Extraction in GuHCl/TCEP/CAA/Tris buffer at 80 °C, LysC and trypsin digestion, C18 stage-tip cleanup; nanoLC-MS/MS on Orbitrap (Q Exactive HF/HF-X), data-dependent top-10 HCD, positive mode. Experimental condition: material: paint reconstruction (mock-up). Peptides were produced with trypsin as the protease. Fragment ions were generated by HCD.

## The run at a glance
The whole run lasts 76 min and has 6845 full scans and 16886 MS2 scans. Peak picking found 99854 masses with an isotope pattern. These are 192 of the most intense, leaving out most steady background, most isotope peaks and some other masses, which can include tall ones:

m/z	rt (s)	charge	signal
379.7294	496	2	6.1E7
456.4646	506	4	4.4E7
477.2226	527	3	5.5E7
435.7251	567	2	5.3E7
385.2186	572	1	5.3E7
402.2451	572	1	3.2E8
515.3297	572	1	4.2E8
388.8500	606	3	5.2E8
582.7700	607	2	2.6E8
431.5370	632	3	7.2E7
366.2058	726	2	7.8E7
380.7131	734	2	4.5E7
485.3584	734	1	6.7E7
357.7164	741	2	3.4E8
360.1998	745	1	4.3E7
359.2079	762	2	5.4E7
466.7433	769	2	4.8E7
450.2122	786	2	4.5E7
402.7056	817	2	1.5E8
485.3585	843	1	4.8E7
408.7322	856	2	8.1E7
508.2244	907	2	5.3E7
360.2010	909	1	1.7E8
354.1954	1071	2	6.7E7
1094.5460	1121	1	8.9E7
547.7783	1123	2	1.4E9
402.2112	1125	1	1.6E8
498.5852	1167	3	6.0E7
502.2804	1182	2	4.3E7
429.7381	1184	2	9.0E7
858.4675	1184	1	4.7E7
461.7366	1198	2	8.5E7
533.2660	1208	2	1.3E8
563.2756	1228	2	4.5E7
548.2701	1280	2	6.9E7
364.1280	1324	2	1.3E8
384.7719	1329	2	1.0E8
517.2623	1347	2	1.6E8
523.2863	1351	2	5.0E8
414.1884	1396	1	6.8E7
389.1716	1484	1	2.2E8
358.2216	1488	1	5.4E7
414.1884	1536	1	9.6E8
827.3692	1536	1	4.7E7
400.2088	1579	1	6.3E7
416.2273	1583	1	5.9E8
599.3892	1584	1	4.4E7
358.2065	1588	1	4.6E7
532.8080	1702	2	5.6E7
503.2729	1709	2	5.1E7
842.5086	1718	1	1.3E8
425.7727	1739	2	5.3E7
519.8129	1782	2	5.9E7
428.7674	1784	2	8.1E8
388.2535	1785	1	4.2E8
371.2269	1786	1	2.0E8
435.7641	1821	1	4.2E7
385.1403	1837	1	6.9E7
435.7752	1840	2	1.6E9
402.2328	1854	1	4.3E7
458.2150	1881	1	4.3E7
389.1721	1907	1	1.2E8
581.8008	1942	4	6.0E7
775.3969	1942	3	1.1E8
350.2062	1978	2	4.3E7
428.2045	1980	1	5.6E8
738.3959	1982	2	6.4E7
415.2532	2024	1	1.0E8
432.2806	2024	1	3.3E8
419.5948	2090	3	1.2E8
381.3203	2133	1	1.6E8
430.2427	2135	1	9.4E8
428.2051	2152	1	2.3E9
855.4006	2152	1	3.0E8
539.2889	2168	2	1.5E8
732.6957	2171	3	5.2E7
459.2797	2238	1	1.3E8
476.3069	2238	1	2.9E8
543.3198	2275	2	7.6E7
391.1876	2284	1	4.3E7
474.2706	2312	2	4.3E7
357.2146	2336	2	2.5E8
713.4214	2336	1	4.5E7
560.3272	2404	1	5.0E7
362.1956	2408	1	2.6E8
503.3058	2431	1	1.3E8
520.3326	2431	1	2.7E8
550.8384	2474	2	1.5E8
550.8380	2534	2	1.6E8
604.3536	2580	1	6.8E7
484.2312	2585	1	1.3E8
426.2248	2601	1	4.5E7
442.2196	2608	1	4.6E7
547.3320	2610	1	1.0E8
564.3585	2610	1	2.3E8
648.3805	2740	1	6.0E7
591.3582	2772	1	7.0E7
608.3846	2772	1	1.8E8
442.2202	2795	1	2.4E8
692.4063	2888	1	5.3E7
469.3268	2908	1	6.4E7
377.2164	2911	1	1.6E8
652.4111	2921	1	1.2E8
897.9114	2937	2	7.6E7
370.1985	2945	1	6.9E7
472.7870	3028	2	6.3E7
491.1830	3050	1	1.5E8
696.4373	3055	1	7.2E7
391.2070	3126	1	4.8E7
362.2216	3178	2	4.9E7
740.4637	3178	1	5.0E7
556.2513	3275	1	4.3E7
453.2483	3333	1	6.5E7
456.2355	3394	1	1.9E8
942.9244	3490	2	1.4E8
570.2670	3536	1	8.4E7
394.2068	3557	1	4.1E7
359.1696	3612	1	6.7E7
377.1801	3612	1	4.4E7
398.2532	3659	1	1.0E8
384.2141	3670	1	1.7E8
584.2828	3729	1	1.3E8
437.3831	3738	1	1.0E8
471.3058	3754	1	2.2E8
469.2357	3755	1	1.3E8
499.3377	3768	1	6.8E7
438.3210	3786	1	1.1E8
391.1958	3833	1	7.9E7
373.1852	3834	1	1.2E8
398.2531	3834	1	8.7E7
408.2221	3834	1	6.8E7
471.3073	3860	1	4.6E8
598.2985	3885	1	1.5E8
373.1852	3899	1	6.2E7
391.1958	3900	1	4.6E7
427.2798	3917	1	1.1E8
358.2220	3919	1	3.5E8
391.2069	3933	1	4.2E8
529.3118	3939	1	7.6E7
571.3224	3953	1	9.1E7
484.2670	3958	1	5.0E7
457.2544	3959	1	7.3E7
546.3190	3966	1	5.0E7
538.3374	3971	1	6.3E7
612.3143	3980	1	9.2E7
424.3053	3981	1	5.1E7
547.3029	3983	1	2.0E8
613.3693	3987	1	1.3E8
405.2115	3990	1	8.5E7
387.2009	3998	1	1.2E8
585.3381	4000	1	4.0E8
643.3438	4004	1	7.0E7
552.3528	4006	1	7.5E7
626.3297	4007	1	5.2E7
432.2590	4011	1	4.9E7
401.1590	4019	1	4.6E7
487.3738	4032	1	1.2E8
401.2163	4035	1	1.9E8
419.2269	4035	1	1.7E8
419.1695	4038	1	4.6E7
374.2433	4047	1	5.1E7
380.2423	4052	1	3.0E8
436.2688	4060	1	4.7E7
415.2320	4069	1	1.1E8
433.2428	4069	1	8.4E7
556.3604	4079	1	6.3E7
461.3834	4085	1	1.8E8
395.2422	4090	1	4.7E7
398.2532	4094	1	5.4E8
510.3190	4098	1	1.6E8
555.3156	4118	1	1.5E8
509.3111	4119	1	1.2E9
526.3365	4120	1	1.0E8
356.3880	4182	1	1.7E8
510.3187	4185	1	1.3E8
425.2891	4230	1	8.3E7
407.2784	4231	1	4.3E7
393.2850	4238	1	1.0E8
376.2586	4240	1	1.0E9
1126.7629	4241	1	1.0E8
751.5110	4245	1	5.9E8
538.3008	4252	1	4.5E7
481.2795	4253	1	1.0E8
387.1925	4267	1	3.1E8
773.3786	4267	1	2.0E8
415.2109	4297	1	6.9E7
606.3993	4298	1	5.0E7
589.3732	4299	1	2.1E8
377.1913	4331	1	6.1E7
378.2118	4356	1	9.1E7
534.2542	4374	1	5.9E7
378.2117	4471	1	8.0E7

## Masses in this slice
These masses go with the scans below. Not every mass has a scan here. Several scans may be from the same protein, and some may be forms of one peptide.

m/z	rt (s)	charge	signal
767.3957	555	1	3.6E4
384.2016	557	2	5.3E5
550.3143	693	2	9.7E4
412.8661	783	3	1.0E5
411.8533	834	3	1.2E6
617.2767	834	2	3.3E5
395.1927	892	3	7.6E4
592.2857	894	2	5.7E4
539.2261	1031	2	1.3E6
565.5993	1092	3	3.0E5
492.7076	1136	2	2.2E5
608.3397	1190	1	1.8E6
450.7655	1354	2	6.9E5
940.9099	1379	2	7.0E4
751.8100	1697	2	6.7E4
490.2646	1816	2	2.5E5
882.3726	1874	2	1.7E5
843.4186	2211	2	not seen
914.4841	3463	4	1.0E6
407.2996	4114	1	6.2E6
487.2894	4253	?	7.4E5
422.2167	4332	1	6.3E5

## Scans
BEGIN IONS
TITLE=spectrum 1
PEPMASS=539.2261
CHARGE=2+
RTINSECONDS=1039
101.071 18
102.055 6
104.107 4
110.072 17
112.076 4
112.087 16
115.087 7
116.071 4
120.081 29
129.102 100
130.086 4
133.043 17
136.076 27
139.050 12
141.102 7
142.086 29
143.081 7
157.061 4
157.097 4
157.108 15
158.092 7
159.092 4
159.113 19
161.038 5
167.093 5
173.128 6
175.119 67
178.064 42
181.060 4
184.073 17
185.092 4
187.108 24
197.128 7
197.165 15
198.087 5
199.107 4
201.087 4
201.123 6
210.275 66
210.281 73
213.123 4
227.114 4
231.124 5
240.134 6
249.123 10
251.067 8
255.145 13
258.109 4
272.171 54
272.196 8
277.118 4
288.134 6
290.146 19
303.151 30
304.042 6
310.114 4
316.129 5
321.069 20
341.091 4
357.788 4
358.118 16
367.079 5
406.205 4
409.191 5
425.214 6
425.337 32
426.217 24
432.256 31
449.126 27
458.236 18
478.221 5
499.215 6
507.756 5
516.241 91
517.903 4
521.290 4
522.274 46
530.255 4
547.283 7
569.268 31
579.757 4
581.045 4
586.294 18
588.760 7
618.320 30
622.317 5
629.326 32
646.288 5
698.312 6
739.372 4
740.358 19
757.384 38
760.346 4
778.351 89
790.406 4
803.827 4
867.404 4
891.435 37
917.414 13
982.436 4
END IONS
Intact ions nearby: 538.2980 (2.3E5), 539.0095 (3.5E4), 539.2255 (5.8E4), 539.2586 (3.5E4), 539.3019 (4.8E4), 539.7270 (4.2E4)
Possible identities:
#1 C[Carbamidomethyl]C[Carbamidomethyl]QLPEDR: very high, 99%
Protein: a variant or close relative of Albumin (ALB, P19121, Gallus gallus)
Peaks accounted for: 101.071 imm(Q), 102.055 imm(E), 112.087 imm(R-NH3), 133.043 a1, 157.108 y1-H2O, 158.092 y1-NH3, 175.119 y1, 290.146 y2, 321.069 b2, 449.126 b3, 499.215 y4-NH3, 516.241 y4, 629.326 y5, 739.372 y6-H2O, 740.358 y6-NH3, 757.384 y6, 917.414 y7

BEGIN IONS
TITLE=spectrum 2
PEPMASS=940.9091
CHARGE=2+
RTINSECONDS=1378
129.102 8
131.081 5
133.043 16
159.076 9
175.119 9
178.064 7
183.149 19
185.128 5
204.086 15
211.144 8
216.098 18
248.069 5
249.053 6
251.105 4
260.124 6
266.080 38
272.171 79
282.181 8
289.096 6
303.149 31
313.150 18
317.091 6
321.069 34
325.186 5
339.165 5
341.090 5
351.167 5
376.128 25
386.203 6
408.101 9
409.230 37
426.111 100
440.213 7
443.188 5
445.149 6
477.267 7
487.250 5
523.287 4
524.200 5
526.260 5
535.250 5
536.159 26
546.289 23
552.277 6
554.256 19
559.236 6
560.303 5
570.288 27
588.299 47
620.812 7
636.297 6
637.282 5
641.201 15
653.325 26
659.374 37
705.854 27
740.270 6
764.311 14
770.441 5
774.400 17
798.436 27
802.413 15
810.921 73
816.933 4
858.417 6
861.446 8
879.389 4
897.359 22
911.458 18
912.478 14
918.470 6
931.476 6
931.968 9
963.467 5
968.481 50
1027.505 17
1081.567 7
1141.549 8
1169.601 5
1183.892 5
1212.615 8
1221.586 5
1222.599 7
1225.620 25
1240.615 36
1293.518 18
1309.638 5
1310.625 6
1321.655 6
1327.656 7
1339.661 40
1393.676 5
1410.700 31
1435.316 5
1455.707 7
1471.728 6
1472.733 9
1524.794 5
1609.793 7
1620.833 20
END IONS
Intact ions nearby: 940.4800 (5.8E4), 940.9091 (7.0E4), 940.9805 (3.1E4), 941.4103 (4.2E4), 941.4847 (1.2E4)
Possible identities:
#1 KQETTPINDNVSQC[Carbamidomethyl]C[Carbamidomethyl]S: very high, 99%
Protein: Albumin (ALB, P19121, Gallus gallus)
Peaks accounted for: 133.043 imm(C(cam)), 248.069 y2-H2O, 266.080 y2, 325.186 internal PIN, 376.128 internal SQC[Carbamidomethyl], 386.203 b3, 408.101 y3-H2O, 426.111 y3, 440.213 internal PIND, 443.188 internal NDNV, 487.250 b4, 536.159 y4-H2O, 554.256 internal PINDN, 560.303 a5, 570.288 b5-H2O, 588.299 b5, 620.812 b11++, 641.201 y5, 653.325 internal PINDNV, 740.270 y6, 770.441 a7, 798.436 b7, 879.389 b15-H2O++, 912.478 b8, 1027.505 b9, 1141.549 b10, 1212.615 a11, 1222.599 b11-H2O, 1240.615 b11, 1293.518 y11, 1309.638 b12-H2O, 1310.625 b12-NH3, 1327.656 b12, 1455.707 b13

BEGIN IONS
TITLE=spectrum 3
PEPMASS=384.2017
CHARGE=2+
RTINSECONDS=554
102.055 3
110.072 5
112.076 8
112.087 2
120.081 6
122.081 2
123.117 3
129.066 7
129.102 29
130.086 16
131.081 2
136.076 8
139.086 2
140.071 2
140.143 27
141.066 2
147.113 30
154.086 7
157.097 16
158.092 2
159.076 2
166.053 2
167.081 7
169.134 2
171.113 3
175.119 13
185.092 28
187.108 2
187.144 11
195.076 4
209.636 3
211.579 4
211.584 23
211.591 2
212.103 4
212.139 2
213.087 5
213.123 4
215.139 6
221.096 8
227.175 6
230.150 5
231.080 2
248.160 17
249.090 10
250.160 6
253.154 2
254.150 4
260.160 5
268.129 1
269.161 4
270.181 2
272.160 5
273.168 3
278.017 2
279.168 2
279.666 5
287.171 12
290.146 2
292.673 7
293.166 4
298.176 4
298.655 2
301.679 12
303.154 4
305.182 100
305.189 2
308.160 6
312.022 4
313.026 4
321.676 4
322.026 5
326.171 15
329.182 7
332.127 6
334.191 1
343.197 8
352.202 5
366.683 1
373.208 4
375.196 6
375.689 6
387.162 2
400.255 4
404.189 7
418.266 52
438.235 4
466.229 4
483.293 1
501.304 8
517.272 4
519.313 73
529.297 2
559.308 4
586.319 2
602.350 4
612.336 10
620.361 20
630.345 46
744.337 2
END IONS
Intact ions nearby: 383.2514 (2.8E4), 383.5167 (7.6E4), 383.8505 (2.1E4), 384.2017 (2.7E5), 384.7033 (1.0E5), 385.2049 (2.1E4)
Possible identities:
#1 M[Oxidation]TTIGTK: very high, 99%
Protein: Albumin (ALB, P19121, Gallus gallus)
Peaks accounted for: 129.102 y1-H2O, 130.086 y1-NH3, 131.081 internal GT-CO, 141.066 internal GT-H2O, 147.113 y1, 159.076 internal GT, 171.113 internal IG, 185.092 b2-CH4SO, 187.144 internal TI-CO, 209.636 y4++, 215.139 internal TI, 221.096 a2, 230.150 y2-H2O, 231.080 b2-H2O, 248.160 y2, 249.090 b2, 254.150 internal TIG-H2O, 260.160 y5++, 272.160 internal TIG, 287.171 y3-H2O, 301.679 y6-H2O++, 305.182 y3, 332.127 b3-H2O, 352.202 p-CH4SO++, 373.208 internal TTIG, 375.196 p-H2O++, 375.689 p-NH3++, 400.255 y4-H2O, 418.266 y4, 501.304 y5-H2O, 519.313 y5, 602.350 y6-H2O, 620.361 y6

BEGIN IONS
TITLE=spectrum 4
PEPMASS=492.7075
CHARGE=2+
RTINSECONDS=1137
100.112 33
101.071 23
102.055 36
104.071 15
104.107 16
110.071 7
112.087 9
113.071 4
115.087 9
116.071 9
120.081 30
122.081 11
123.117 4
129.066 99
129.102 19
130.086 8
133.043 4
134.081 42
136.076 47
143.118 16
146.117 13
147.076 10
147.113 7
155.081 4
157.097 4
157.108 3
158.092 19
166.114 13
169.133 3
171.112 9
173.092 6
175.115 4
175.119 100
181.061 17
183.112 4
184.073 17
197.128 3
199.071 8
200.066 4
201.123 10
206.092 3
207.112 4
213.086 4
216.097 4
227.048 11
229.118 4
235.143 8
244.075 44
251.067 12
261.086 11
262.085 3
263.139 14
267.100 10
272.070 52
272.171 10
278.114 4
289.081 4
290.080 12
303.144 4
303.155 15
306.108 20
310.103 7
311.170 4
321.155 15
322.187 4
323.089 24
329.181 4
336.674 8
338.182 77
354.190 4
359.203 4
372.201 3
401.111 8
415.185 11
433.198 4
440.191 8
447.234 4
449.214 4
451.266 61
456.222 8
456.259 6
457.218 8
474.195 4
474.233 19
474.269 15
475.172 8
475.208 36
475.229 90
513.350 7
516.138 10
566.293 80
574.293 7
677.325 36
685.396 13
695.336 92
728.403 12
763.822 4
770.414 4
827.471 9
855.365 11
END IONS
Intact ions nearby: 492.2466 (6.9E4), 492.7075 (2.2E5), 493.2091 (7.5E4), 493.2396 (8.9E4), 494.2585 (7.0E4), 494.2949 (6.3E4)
Possible identities:
#1 EC[Carbamidomethyl]EDIYR: very high, 99%
Protein: Fibrinogen beta chain (FGB, Q02020, Gallus gallus)
Peaks accounted for: 102.055 a1, 112.087 imm(R-NH3), 133.043 imm(C(cam)), 136.076 imm(Y), 157.108 y1-H2O, 158.092 y1-NH3, 175.119 y1, 262.085 a2, 272.070 b2-H2O, 290.080 b2, 321.155 y2-NH3, 338.182 y2, 401.111 b3-H2O, 451.266 y3, 516.138 b4-H2O, 566.293 y4, 677.325 y5-H2O, 695.336 y5, 855.365 y6

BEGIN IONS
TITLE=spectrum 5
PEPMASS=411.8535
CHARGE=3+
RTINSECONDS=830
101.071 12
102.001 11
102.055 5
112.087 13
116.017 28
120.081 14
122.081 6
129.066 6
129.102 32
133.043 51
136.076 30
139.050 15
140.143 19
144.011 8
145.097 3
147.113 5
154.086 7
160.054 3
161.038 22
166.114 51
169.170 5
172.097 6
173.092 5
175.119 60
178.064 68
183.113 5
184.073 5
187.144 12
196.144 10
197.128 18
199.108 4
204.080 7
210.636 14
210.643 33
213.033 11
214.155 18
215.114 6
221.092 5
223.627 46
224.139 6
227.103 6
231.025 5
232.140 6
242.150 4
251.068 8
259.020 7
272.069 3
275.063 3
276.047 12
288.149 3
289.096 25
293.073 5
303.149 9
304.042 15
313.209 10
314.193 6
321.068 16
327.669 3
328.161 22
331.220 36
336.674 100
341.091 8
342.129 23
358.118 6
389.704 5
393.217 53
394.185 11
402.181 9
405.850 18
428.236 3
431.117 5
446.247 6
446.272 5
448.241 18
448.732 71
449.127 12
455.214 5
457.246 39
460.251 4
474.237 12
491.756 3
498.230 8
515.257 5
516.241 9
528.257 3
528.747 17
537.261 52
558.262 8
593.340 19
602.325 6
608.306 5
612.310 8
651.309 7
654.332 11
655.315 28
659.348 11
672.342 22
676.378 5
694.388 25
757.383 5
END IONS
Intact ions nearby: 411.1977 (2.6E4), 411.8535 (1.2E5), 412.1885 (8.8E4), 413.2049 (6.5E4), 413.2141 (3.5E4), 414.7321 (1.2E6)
Against scan 1, this peptide measures about 156.10 Da heavier. The peaks in common include scan 1's b2, b3 and y1. Moved by the same mass: that scan's y2 to 446.247 (y3 here), y4 to 672.342 (y5 here).
Possible identities:
#1 C[Carbamidomethyl]C[Carbamidomethyl]QLPEDRR: very high, 99%
Protein: a variant or close relative of Albumin (ALB, P19121, Gallus gallus)
Peaks accounted for: 101.071 imm(Q), 102.055 imm(E), 112.087 imm(R-NH3), 133.043 a1, 166.114 y2++, 175.119 y1, 199.108 internal PE-CO, 214.155 internal QL-CO, 215.114 y3-NH3++, 223.627 y3++, 227.103 internal PE, 242.150 internal QL, 288.149 y4++, 289.096 internal C[Carbamidomethyl]Q, 293.073 a2, 313.209 y2-H2O, 314.193 y2-NH3, 321.068 b2, 327.669 y5-H2O++, 328.161 y5-NH3++, 331.220 y2, 336.674 y5++, 342.129 internal PED, 393.217 y6++, 402.181 internal C[Carbamidomethyl]QL, 405.850 p-H2O+++, 428.236 y3-H2O, 431.117 b3-H2O, 446.247 y3, 448.241 y7-H2O++, 448.732 y7-NH3++, 449.127 b3, 455.214 internal LPED, 457.246 y7++, 498.230 internal PEDR, 528.257 y8-H2O++, 528.747 y8-NH3++, 537.261 y8++, 558.262 y4-NH3, 654.332 y5-H2O, 655.315 y5-NH3, 672.342 y5

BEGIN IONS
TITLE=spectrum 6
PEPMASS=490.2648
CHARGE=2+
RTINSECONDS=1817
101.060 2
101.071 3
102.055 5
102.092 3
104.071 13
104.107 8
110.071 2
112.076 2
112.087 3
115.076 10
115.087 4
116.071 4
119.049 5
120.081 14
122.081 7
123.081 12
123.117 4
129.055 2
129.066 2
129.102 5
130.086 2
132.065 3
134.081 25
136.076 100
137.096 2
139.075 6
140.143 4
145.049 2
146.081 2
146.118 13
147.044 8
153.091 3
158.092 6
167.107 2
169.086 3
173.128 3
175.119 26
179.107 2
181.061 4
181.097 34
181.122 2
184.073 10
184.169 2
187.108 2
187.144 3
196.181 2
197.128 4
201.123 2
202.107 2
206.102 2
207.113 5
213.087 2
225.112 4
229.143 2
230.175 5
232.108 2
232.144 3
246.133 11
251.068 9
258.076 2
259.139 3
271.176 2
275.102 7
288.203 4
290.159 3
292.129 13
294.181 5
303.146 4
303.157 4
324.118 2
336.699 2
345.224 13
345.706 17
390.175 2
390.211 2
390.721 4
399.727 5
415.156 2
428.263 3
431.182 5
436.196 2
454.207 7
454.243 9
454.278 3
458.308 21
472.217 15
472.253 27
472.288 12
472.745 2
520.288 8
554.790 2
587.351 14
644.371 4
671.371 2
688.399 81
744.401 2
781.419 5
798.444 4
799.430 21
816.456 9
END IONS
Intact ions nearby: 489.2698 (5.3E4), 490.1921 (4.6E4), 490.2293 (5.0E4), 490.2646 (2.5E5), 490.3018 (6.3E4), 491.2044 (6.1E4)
Possible identities:
#1 YQTELGLR: very high, 99%
Protein: IF rod domain-containing protein (LOC102176726, A0A452G3C7, Capra hircus)
Peaks accounted for: 101.071 imm(Q), 102.055 imm(E), 112.087 imm(R-NH3), 136.076 imm(Y), 158.092 y1-NH3, 175.119 y1, 271.176 y2-NH3, 275.102 b2-NH3, 288.203 y2, 292.129 b2, 294.181 y5++, 345.224 y3, 399.727 y7-H2O++, 458.308 y4, 587.351 y5, 671.371 y6-NH3, 688.399 y6, 798.444 y7-H2O, 799.430 y7-NH3, 816.456 y7

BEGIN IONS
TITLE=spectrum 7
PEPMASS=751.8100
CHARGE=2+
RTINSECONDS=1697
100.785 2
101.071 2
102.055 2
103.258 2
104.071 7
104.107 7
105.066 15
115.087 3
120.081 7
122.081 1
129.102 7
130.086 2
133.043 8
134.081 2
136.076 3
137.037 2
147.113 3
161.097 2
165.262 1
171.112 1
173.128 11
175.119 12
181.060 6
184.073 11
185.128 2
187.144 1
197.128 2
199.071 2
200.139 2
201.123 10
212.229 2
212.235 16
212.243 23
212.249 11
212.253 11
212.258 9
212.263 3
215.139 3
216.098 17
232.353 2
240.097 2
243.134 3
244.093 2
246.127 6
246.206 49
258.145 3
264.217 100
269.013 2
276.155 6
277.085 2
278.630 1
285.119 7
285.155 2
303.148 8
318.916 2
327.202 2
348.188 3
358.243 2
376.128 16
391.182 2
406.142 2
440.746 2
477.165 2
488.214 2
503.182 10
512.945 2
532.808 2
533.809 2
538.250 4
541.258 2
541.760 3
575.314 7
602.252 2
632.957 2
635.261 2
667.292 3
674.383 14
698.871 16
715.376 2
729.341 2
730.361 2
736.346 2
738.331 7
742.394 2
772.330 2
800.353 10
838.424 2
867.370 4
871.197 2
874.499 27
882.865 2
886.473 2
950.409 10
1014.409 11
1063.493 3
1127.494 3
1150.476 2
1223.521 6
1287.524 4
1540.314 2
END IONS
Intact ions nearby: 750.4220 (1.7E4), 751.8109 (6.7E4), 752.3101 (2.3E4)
Possible identities:
#1 SQC[Carbamidomethyl]IM[Oxidation]EAEFDEK: high, 90%
Protein: Albumin (ALB, P19121, Gallus gallus)
Peaks accounted for: 101.071 imm(Q), 102.055 imm(E), 120.081 imm(F), 129.102 y1-H2O, 130.086 y1-NH3, 133.043 imm(C(cam)), 147.113 y1, 199.071 b2-NH3, 216.098 b2, 258.145 y2-H2O, 276.155 y2, 376.128 b3, 391.182 y3, 538.250 y4, 635.261 y10-H2O++, 667.292 y5, 738.331 y6, 772.330 b7-CH4SO, 867.370 y7, 950.409 y8-CH4SO, 1014.409 y8, 1063.493 y9-CH4SO, 1127.494 y9, 1223.521 y10-CH4SO, 1287.524 y10

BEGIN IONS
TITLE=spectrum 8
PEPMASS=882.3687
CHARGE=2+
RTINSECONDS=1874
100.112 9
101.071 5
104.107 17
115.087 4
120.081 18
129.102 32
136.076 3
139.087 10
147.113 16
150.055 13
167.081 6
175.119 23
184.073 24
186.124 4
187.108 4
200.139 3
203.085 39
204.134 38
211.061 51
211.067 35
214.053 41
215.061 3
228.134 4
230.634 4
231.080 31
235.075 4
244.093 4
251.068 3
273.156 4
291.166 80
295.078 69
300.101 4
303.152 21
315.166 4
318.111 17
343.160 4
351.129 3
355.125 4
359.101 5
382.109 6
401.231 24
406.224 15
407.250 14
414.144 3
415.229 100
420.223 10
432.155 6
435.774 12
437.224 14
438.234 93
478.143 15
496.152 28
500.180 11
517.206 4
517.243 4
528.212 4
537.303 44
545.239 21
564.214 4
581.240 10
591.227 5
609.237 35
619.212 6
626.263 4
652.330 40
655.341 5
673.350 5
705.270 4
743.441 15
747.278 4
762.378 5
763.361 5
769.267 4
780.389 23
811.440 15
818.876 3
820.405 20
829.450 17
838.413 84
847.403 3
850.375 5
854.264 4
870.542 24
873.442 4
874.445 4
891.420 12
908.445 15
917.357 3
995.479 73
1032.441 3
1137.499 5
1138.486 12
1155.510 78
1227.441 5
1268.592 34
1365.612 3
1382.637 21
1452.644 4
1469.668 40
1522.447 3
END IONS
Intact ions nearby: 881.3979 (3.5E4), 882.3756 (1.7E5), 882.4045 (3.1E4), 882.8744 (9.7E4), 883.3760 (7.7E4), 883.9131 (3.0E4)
Possible identities:
#1 M[Oxidation]M[Oxidation]SNLC[Carbamidomethyl]SQQDVFSGK: high, 90%
Protein: Albumin (ALB, P19121, Gallus gallus)
Peaks accounted for: 101.071 imm(Q), 120.081 imm(F), 129.102 y1-H2O, 147.113 y1, 186.124 y2-H2O, 187.108 y2-NH3, 200.139 internal NL-CO, 204.134 y2, 228.134 internal NL, 231.080 b2-CH4SO, 235.075 internal M[Oxidation]S, 244.093 internal QD, 273.156 y3-H2O, 291.166 y3, 295.078 b2, 315.166 internal SNL, 318.111 b3-CH4SO, 343.160 internal QDV, 382.109 b3, 420.223 y4-H2O, 432.155 b4-CH4SO, 438.234 y4, 478.143 b4-H2O, 496.152 b4, 537.303 y5, 545.239 b5-CH4SO, 581.240 a5, 591.227 b5-H2O, 609.237 b5, 652.330 y6, 705.270 b6-CH4SO, 762.378 y7-H2O, 763.361 y7-NH3, 769.267 b6, 780.389 y7, 850.375 p-CH4SO++, 891.420 y8-NH3, 908.445 y8, 995.479 y9, 1137.499 y10-H2O, 1138.486 y10-NH3, 1155.510 y10, 1227.441 b10, 1268.592 y11, 1365.612 y12-NH3, 1382.637 y12, 1452.644 y13-NH3, 1469.668 y13

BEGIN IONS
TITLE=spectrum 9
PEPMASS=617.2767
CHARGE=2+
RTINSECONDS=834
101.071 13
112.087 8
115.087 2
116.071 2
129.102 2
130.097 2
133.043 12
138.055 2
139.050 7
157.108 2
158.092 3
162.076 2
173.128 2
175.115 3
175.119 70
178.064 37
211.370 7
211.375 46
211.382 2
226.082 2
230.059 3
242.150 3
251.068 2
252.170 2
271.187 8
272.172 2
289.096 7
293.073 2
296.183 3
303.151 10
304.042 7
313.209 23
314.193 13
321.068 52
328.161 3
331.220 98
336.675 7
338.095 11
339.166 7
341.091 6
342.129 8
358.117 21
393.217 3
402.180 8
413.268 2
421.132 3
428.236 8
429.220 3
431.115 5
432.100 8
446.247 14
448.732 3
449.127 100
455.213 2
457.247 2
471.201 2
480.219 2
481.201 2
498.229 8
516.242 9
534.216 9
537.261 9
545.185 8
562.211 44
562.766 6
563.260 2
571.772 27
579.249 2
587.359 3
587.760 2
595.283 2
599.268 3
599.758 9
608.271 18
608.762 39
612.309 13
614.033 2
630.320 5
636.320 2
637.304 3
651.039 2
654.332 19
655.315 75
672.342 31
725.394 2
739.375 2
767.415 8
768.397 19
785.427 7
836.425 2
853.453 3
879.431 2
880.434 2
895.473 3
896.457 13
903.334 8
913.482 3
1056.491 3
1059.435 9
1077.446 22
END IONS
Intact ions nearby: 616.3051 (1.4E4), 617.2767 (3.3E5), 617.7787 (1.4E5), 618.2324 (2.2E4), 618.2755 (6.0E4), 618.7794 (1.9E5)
The same neutral mass as scan 5, at another charge and at about the same time. The peaks in common include that scan's y1, y2, y3, y5, y5++, y6++, y7++ and y8++.
Possible identities:
#1 C[Carbamidomethyl]C[Carbamidomethyl]QLPEDRR: very high, 99%
Protein: a variant or close relative of Albumin (ALB, P19121, Gallus gallus)
Peaks accounted for: 101.071 imm(Q), 112.087 imm(R-NH3), 133.043 a1, 157.108 y1-H2O, 158.092 y1-NH3, 175.119 y1, 242.150 internal QL, 289.096 internal C[Carbamidomethyl]Q, 293.073 a2, 313.209 y2-H2O, 314.193 y2-NH3, 321.068 b2, 328.161 y5-NH3++, 331.220 y2, 336.675 y5++, 342.129 internal PED, 393.217 y6++, 402.180 internal C[Carbamidomethyl]QL, 421.132 a3, 428.236 y3-H2O, 429.220 y3-NH3, 431.115 b3-H2O, 432.100 b3-NH3, 446.247 y3, 448.732 y7-NH3++, 449.127 b3, 455.213 internal LPED, 457.247 y7++, 498.229 internal PEDR, 534.216 a4, 537.261 y8++, 545.185 b4-NH3, 562.211 b4, 608.271 p-H2O++, 608.762 p-NH3++, 654.332 y5-H2O, 655.315 y5-NH3, 672.342 y5, 767.415 y6-H2O, 768.397 y6-NH3, 785.427 y6, 895.473 y7-H2O, 896.457 y7-NH3, 903.334 b7, 913.482 y7, 1056.491 y8-NH3, 1059.435 b8

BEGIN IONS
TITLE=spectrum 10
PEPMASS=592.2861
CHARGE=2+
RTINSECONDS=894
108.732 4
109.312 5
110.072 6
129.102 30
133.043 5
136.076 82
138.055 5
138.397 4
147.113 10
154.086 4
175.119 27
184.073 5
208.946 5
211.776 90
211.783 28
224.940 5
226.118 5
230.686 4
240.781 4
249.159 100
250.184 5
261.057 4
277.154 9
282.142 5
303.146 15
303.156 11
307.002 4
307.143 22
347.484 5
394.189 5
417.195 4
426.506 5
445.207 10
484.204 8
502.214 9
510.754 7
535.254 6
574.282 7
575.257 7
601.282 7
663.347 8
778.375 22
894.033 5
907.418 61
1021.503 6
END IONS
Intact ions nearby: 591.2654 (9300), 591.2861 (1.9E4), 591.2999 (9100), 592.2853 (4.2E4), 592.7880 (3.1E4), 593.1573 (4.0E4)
Possible identities:
#1 YIEDKEVC[Carbamidomethyl]K: very high, 99%
Protein: Albumin (ALB, P19121, Gallus gallus)
Peaks accounted for: 129.102 y1-H2O, 133.043 imm(C(cam)), 136.076 imm(Y), 147.113 y1, 249.159 a2, 277.154 b2, 307.143 y2, 445.207 y7-H2O++, 502.214 internal EDKE, 510.754 y8++, 535.254 y4, 663.347 y5, 907.418 y7

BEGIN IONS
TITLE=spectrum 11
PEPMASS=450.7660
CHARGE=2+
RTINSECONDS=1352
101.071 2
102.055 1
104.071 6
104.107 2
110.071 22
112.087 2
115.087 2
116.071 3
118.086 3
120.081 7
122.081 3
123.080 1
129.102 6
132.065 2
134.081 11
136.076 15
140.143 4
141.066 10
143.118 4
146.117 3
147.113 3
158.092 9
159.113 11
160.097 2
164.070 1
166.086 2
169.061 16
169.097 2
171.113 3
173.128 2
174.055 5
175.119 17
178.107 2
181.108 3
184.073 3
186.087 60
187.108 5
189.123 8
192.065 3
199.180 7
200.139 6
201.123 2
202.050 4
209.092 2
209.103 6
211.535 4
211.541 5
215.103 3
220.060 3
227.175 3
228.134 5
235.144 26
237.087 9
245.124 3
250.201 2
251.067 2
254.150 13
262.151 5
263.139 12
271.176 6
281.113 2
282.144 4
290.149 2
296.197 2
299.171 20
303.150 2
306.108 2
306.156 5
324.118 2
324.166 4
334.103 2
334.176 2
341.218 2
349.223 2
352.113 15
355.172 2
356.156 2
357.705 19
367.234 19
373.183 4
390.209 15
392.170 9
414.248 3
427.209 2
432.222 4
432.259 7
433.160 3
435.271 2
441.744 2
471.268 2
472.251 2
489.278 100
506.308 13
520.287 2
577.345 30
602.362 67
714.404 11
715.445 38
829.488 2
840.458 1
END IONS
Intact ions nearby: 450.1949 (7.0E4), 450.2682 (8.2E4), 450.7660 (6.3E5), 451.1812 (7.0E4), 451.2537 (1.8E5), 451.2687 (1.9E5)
Possible identities:
#1 ANLIVQSR: very high, 99%
Protein: Albumin (ALB, P19121, Gallus gallus)
Peaks accounted for: 101.071 imm(Q), 112.087 imm(R-NH3), 158.092 a2, 169.061 b2-NH3, 175.119 y1, 186.087 b2, 199.180 internal LI-CO, 200.139 internal NL-CO, 227.175 internal LI, 228.134 internal NL, 245.124 y2-NH3, 262.151 y2, 271.176 a3, 282.144 b3-NH3, 299.171 b3, 341.218 internal NLI, 349.223 y6-H2O++, 373.183 y3-NH3, 390.209 y3, 471.268 y4-H2O, 472.251 y4-NH3, 489.278 y4, 602.362 y5, 715.445 y6, 829.488 y7

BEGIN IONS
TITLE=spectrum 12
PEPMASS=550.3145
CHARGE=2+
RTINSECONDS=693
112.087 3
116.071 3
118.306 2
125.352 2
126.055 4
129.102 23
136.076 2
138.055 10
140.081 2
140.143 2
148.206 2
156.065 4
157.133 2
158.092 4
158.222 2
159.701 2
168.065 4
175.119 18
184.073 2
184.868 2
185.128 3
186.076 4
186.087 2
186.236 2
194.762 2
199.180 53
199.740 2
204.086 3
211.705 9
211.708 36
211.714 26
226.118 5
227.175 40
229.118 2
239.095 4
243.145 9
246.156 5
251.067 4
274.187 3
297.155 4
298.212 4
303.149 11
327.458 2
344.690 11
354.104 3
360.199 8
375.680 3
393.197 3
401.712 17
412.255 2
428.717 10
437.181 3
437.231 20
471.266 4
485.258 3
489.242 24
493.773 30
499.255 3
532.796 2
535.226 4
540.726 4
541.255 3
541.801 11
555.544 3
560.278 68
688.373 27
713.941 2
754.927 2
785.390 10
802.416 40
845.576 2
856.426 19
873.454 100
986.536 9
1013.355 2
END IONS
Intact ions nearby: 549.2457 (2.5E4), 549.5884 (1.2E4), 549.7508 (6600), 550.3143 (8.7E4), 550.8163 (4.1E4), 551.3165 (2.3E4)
Possible identities:
#1 ILANKAENAR: very high, 99%
Protein: IF rod domain-containing protein (LOC102176726, A0A452G3C7, Capra hircus)
Peaks accounted for: 112.087 imm(R-NH3), 157.133 internal LA-CO, 158.092 y1-NH3, 175.119 y1, 185.128 internal LA, 186.087 internal AN, 199.180 a2, 227.175 b2, 243.145 internal NK, 246.156 y2, 298.212 b3, 344.690 y6++, 360.199 y3, 393.197 y7-NH3++, 401.712 y7++, 412.255 b4, 428.717 y8-NH3++, 437.231 y8++, 485.258 y9-NH3++, 489.242 y4, 493.773 y9++, 541.801 p-NH3++, 560.278 y5, 688.373 y6, 785.390 y7-NH3, 802.416 y7, 856.426 y8-NH3, 873.454 y8, 986.536 y9

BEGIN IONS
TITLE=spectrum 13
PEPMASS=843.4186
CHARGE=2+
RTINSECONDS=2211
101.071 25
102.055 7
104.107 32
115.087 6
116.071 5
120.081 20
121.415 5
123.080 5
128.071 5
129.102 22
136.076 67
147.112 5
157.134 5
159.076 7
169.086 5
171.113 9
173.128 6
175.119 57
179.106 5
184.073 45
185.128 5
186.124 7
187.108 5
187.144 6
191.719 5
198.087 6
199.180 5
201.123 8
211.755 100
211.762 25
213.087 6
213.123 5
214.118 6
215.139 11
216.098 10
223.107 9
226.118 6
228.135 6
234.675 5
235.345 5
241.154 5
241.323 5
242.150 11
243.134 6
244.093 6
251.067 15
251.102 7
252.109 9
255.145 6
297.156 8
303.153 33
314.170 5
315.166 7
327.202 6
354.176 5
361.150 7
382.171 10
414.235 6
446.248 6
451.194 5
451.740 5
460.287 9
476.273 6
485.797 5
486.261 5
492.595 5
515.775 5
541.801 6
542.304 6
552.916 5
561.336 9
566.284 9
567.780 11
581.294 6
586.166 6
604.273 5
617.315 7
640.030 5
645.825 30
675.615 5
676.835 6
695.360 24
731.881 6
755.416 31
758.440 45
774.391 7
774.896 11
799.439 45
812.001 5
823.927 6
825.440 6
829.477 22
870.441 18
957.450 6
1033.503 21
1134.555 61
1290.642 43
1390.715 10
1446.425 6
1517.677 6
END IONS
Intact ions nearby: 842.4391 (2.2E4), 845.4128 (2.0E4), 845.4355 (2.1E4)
Possible identities: none found

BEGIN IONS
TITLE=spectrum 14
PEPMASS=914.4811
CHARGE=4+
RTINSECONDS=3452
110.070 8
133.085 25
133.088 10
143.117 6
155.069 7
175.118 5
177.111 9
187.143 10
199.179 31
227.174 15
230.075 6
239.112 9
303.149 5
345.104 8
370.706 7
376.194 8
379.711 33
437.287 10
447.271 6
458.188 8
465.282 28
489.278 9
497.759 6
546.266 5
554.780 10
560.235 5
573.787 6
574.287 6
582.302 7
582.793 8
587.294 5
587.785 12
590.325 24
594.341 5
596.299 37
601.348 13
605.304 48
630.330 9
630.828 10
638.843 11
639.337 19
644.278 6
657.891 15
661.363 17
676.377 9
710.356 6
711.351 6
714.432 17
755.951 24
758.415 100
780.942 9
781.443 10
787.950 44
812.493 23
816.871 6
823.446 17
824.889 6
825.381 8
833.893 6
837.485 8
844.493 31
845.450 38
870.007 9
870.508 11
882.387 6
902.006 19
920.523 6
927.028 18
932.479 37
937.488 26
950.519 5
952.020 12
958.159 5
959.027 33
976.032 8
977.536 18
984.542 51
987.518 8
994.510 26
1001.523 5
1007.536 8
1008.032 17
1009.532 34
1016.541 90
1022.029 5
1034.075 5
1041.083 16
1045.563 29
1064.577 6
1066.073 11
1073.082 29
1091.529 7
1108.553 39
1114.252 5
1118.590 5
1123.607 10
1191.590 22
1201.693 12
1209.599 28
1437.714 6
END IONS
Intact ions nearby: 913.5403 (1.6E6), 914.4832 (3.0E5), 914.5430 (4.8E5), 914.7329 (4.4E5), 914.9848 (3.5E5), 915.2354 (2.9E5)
Possible identities:
#1 DPMNRM[Oxidation]EIFRLNTIPLFVQLLYSSVENIQR as its M+2 isotope: very low, 20%
#2 DPM[Oxidation]NRMEIFRLNTIPLFVQLLYSSVENIQR as its M+2 isotope: very low, 15%
Too few site-determining ions to place the modification firmly.
Protein: Junction plakoglobin (JUP, A0A452G6Z9, Capra hircus), if the peptide is right
Peaks accounted for under the best match: 175.118 y1, 370.706 y6-H2O++, 379.711 y6++, 596.299 y10-NH3++, 661.363 y11++, 710.356 b11++, 758.415 y6, 845.450 y7, 932.479 y8, 1191.590 y10-NH3

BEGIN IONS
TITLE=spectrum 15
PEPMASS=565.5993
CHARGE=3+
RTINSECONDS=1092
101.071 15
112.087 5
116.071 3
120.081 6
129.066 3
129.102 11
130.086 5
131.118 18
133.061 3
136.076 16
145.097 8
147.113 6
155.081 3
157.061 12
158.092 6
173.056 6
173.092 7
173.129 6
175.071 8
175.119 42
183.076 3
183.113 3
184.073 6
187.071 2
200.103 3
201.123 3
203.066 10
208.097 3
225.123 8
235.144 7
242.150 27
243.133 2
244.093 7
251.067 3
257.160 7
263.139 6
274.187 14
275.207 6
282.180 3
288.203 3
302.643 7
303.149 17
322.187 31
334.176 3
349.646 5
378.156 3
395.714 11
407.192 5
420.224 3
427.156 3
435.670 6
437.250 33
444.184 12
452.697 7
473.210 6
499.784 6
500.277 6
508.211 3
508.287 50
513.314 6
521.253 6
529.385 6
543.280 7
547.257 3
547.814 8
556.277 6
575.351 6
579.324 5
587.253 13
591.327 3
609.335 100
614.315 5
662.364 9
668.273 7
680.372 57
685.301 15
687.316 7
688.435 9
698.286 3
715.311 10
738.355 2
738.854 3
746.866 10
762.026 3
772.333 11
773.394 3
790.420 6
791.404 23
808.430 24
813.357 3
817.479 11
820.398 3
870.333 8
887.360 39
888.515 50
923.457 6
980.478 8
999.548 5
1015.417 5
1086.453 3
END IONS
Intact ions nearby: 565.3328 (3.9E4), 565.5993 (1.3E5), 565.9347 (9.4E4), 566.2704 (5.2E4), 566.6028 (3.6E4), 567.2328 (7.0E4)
Possible identities:
#1 SDNRNQGDQATAYVR: moderate, 75%
Peaks accounted for: 101.071 imm(Q), 112.087 imm(R-NH3), 136.076 imm(Y), 145.097 internal AT-CO, 155.081 internal AT-H2O, 158.092 y1-NH3, 173.056 internal GD, 173.092 internal AT, 175.071 a2, 175.119 y1, 200.103 internal QA, 203.066 b2, 235.144 internal YV-CO, 244.093 internal DQ, 257.160 y2-NH3, 263.139 internal YV, 274.187 y2, 334.176 internal AYV, 349.646 b6-NH3++, 378.156 b7-NH3++, 395.714 y7-H2O++, 407.192 internal ATAY, 420.224 y3-NH3, 435.670 b8-NH3++, 437.250 y3, 444.184 b8++, 473.210 b4, 508.211 b9++, 508.287 y4, 587.253 b5, 591.327 y5-H2O, 609.335 y5, 662.364 y6-H2O, 680.372 y6, 687.316 a6, 698.286 b6-NH3, 715.311 b6, 738.355 y13-NH3++, 738.854 y13-NH3++ isotope, 746.866 y13++, 772.333 b7, 790.420 y7-H2O, 791.404 y7-NH3, 808.430 y7, 870.333 b8-NH3, 887.360 b8, 923.457 y8, 980.478 y9, 1015.417 b9, 1086.453 b10

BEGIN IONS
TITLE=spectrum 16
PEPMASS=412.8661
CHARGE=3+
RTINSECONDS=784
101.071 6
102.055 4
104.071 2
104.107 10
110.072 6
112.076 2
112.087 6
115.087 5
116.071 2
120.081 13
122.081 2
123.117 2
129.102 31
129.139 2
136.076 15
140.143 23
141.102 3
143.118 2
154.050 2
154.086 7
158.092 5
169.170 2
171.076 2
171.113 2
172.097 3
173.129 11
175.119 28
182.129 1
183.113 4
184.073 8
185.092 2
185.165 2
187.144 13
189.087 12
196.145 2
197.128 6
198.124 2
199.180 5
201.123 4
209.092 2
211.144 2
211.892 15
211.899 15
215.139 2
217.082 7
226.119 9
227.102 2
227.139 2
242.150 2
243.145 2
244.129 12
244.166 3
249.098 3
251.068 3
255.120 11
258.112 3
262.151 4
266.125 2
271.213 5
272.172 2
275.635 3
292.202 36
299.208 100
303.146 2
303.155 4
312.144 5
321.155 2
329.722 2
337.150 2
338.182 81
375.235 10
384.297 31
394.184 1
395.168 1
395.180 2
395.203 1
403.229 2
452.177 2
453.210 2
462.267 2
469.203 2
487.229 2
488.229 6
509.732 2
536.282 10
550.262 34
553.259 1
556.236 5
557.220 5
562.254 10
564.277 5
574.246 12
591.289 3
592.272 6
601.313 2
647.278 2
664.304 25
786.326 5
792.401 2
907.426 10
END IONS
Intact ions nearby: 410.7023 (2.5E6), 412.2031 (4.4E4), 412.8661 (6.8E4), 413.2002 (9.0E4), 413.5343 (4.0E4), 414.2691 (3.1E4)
Possible identities:
#1 ISEDKNPDYR: very high, 99%
Protein: Junction plakoglobin (JUP, A0A452G6Z9, Capra hircus)
Peaks accounted for: 102.055 imm(E), 112.087 imm(R-NH3), 136.076 imm(Y), 158.092 y1-NH3, 173.129 a2, 175.119 y1, 183.113 b2-H2O, 201.123 b2, 275.635 y4++, 303.146 y7+++, 321.155 y2-NH3, 338.182 y2, 453.210 y3, 509.732 y8-H2O++, 550.262 y4, 562.254 y9++, 647.278 y5-NH3, 664.304 y5, 792.401 y6, 907.426 y7

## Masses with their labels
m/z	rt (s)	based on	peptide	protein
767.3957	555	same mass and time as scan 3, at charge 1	M[Oxidation]TTIGTK	ALB
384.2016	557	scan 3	M[Oxidation]TTIGTK	ALB
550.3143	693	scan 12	ILANKAENAR	IF rod domain-containing protein (A0A452G3C7)
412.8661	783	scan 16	ISEDKNPDYR	JUP
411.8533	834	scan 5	C[Carbamidomethyl]C[Carbamidomethyl]QLPEDRR	a variant or close relative of ALB
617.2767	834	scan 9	C[Carbamidomethyl]C[Carbamidomethyl]QLPEDRR	a variant or close relative of ALB
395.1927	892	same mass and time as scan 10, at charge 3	YIEDKEVC[Carbamidomethyl]K	ALB
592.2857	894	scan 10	YIEDKEVC[Carbamidomethyl]K	ALB
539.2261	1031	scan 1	C[Carbamidomethyl]C[Carbamidomethyl]QLPEDR	a variant or close relative of ALB
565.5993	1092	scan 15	SDNRNQGDQATAYVR (uncertain)	-
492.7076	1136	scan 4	EC[Carbamidomethyl]EDIYR	FGB
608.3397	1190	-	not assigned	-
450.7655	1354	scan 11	ANLIVQSR	ALB
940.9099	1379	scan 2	KQETTPINDNVSQC[Carbamidomethyl]C[Carbamidomethyl]S	ALB
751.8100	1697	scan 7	SQC[Carbamidomethyl]IM[Oxidation]EAEFDEK	ALB
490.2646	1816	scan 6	YQTELGLR	IF rod domain-containing protein (A0A452G3C7)
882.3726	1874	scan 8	M[Oxidation]M[Oxidation]SNLC[Carbamidomethyl]SQQDVFSGK	ALB
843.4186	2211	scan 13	not assigned	-
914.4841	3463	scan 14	DPMNRM[Oxidation]EIFRLNTIPLFVQLLYSSVENIQR as its M+2 isotope (only a guess)	JUP, if the peptide is right
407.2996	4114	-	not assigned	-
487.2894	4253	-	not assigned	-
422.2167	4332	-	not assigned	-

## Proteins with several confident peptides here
- Scans 1, 2, 3, 5, 7, 8, 9, 10 and 11: 8 peptides of Albumin (ALB, P19121, Gallus gallus) or of its close relatives.
- Scans 6 and 12: 2 peptides of IF rod domain-containing protein (LOC102176726, A0A452G3C7, Capra hircus). These scans cover residues 148-157 and 176-183 of its 436 residues.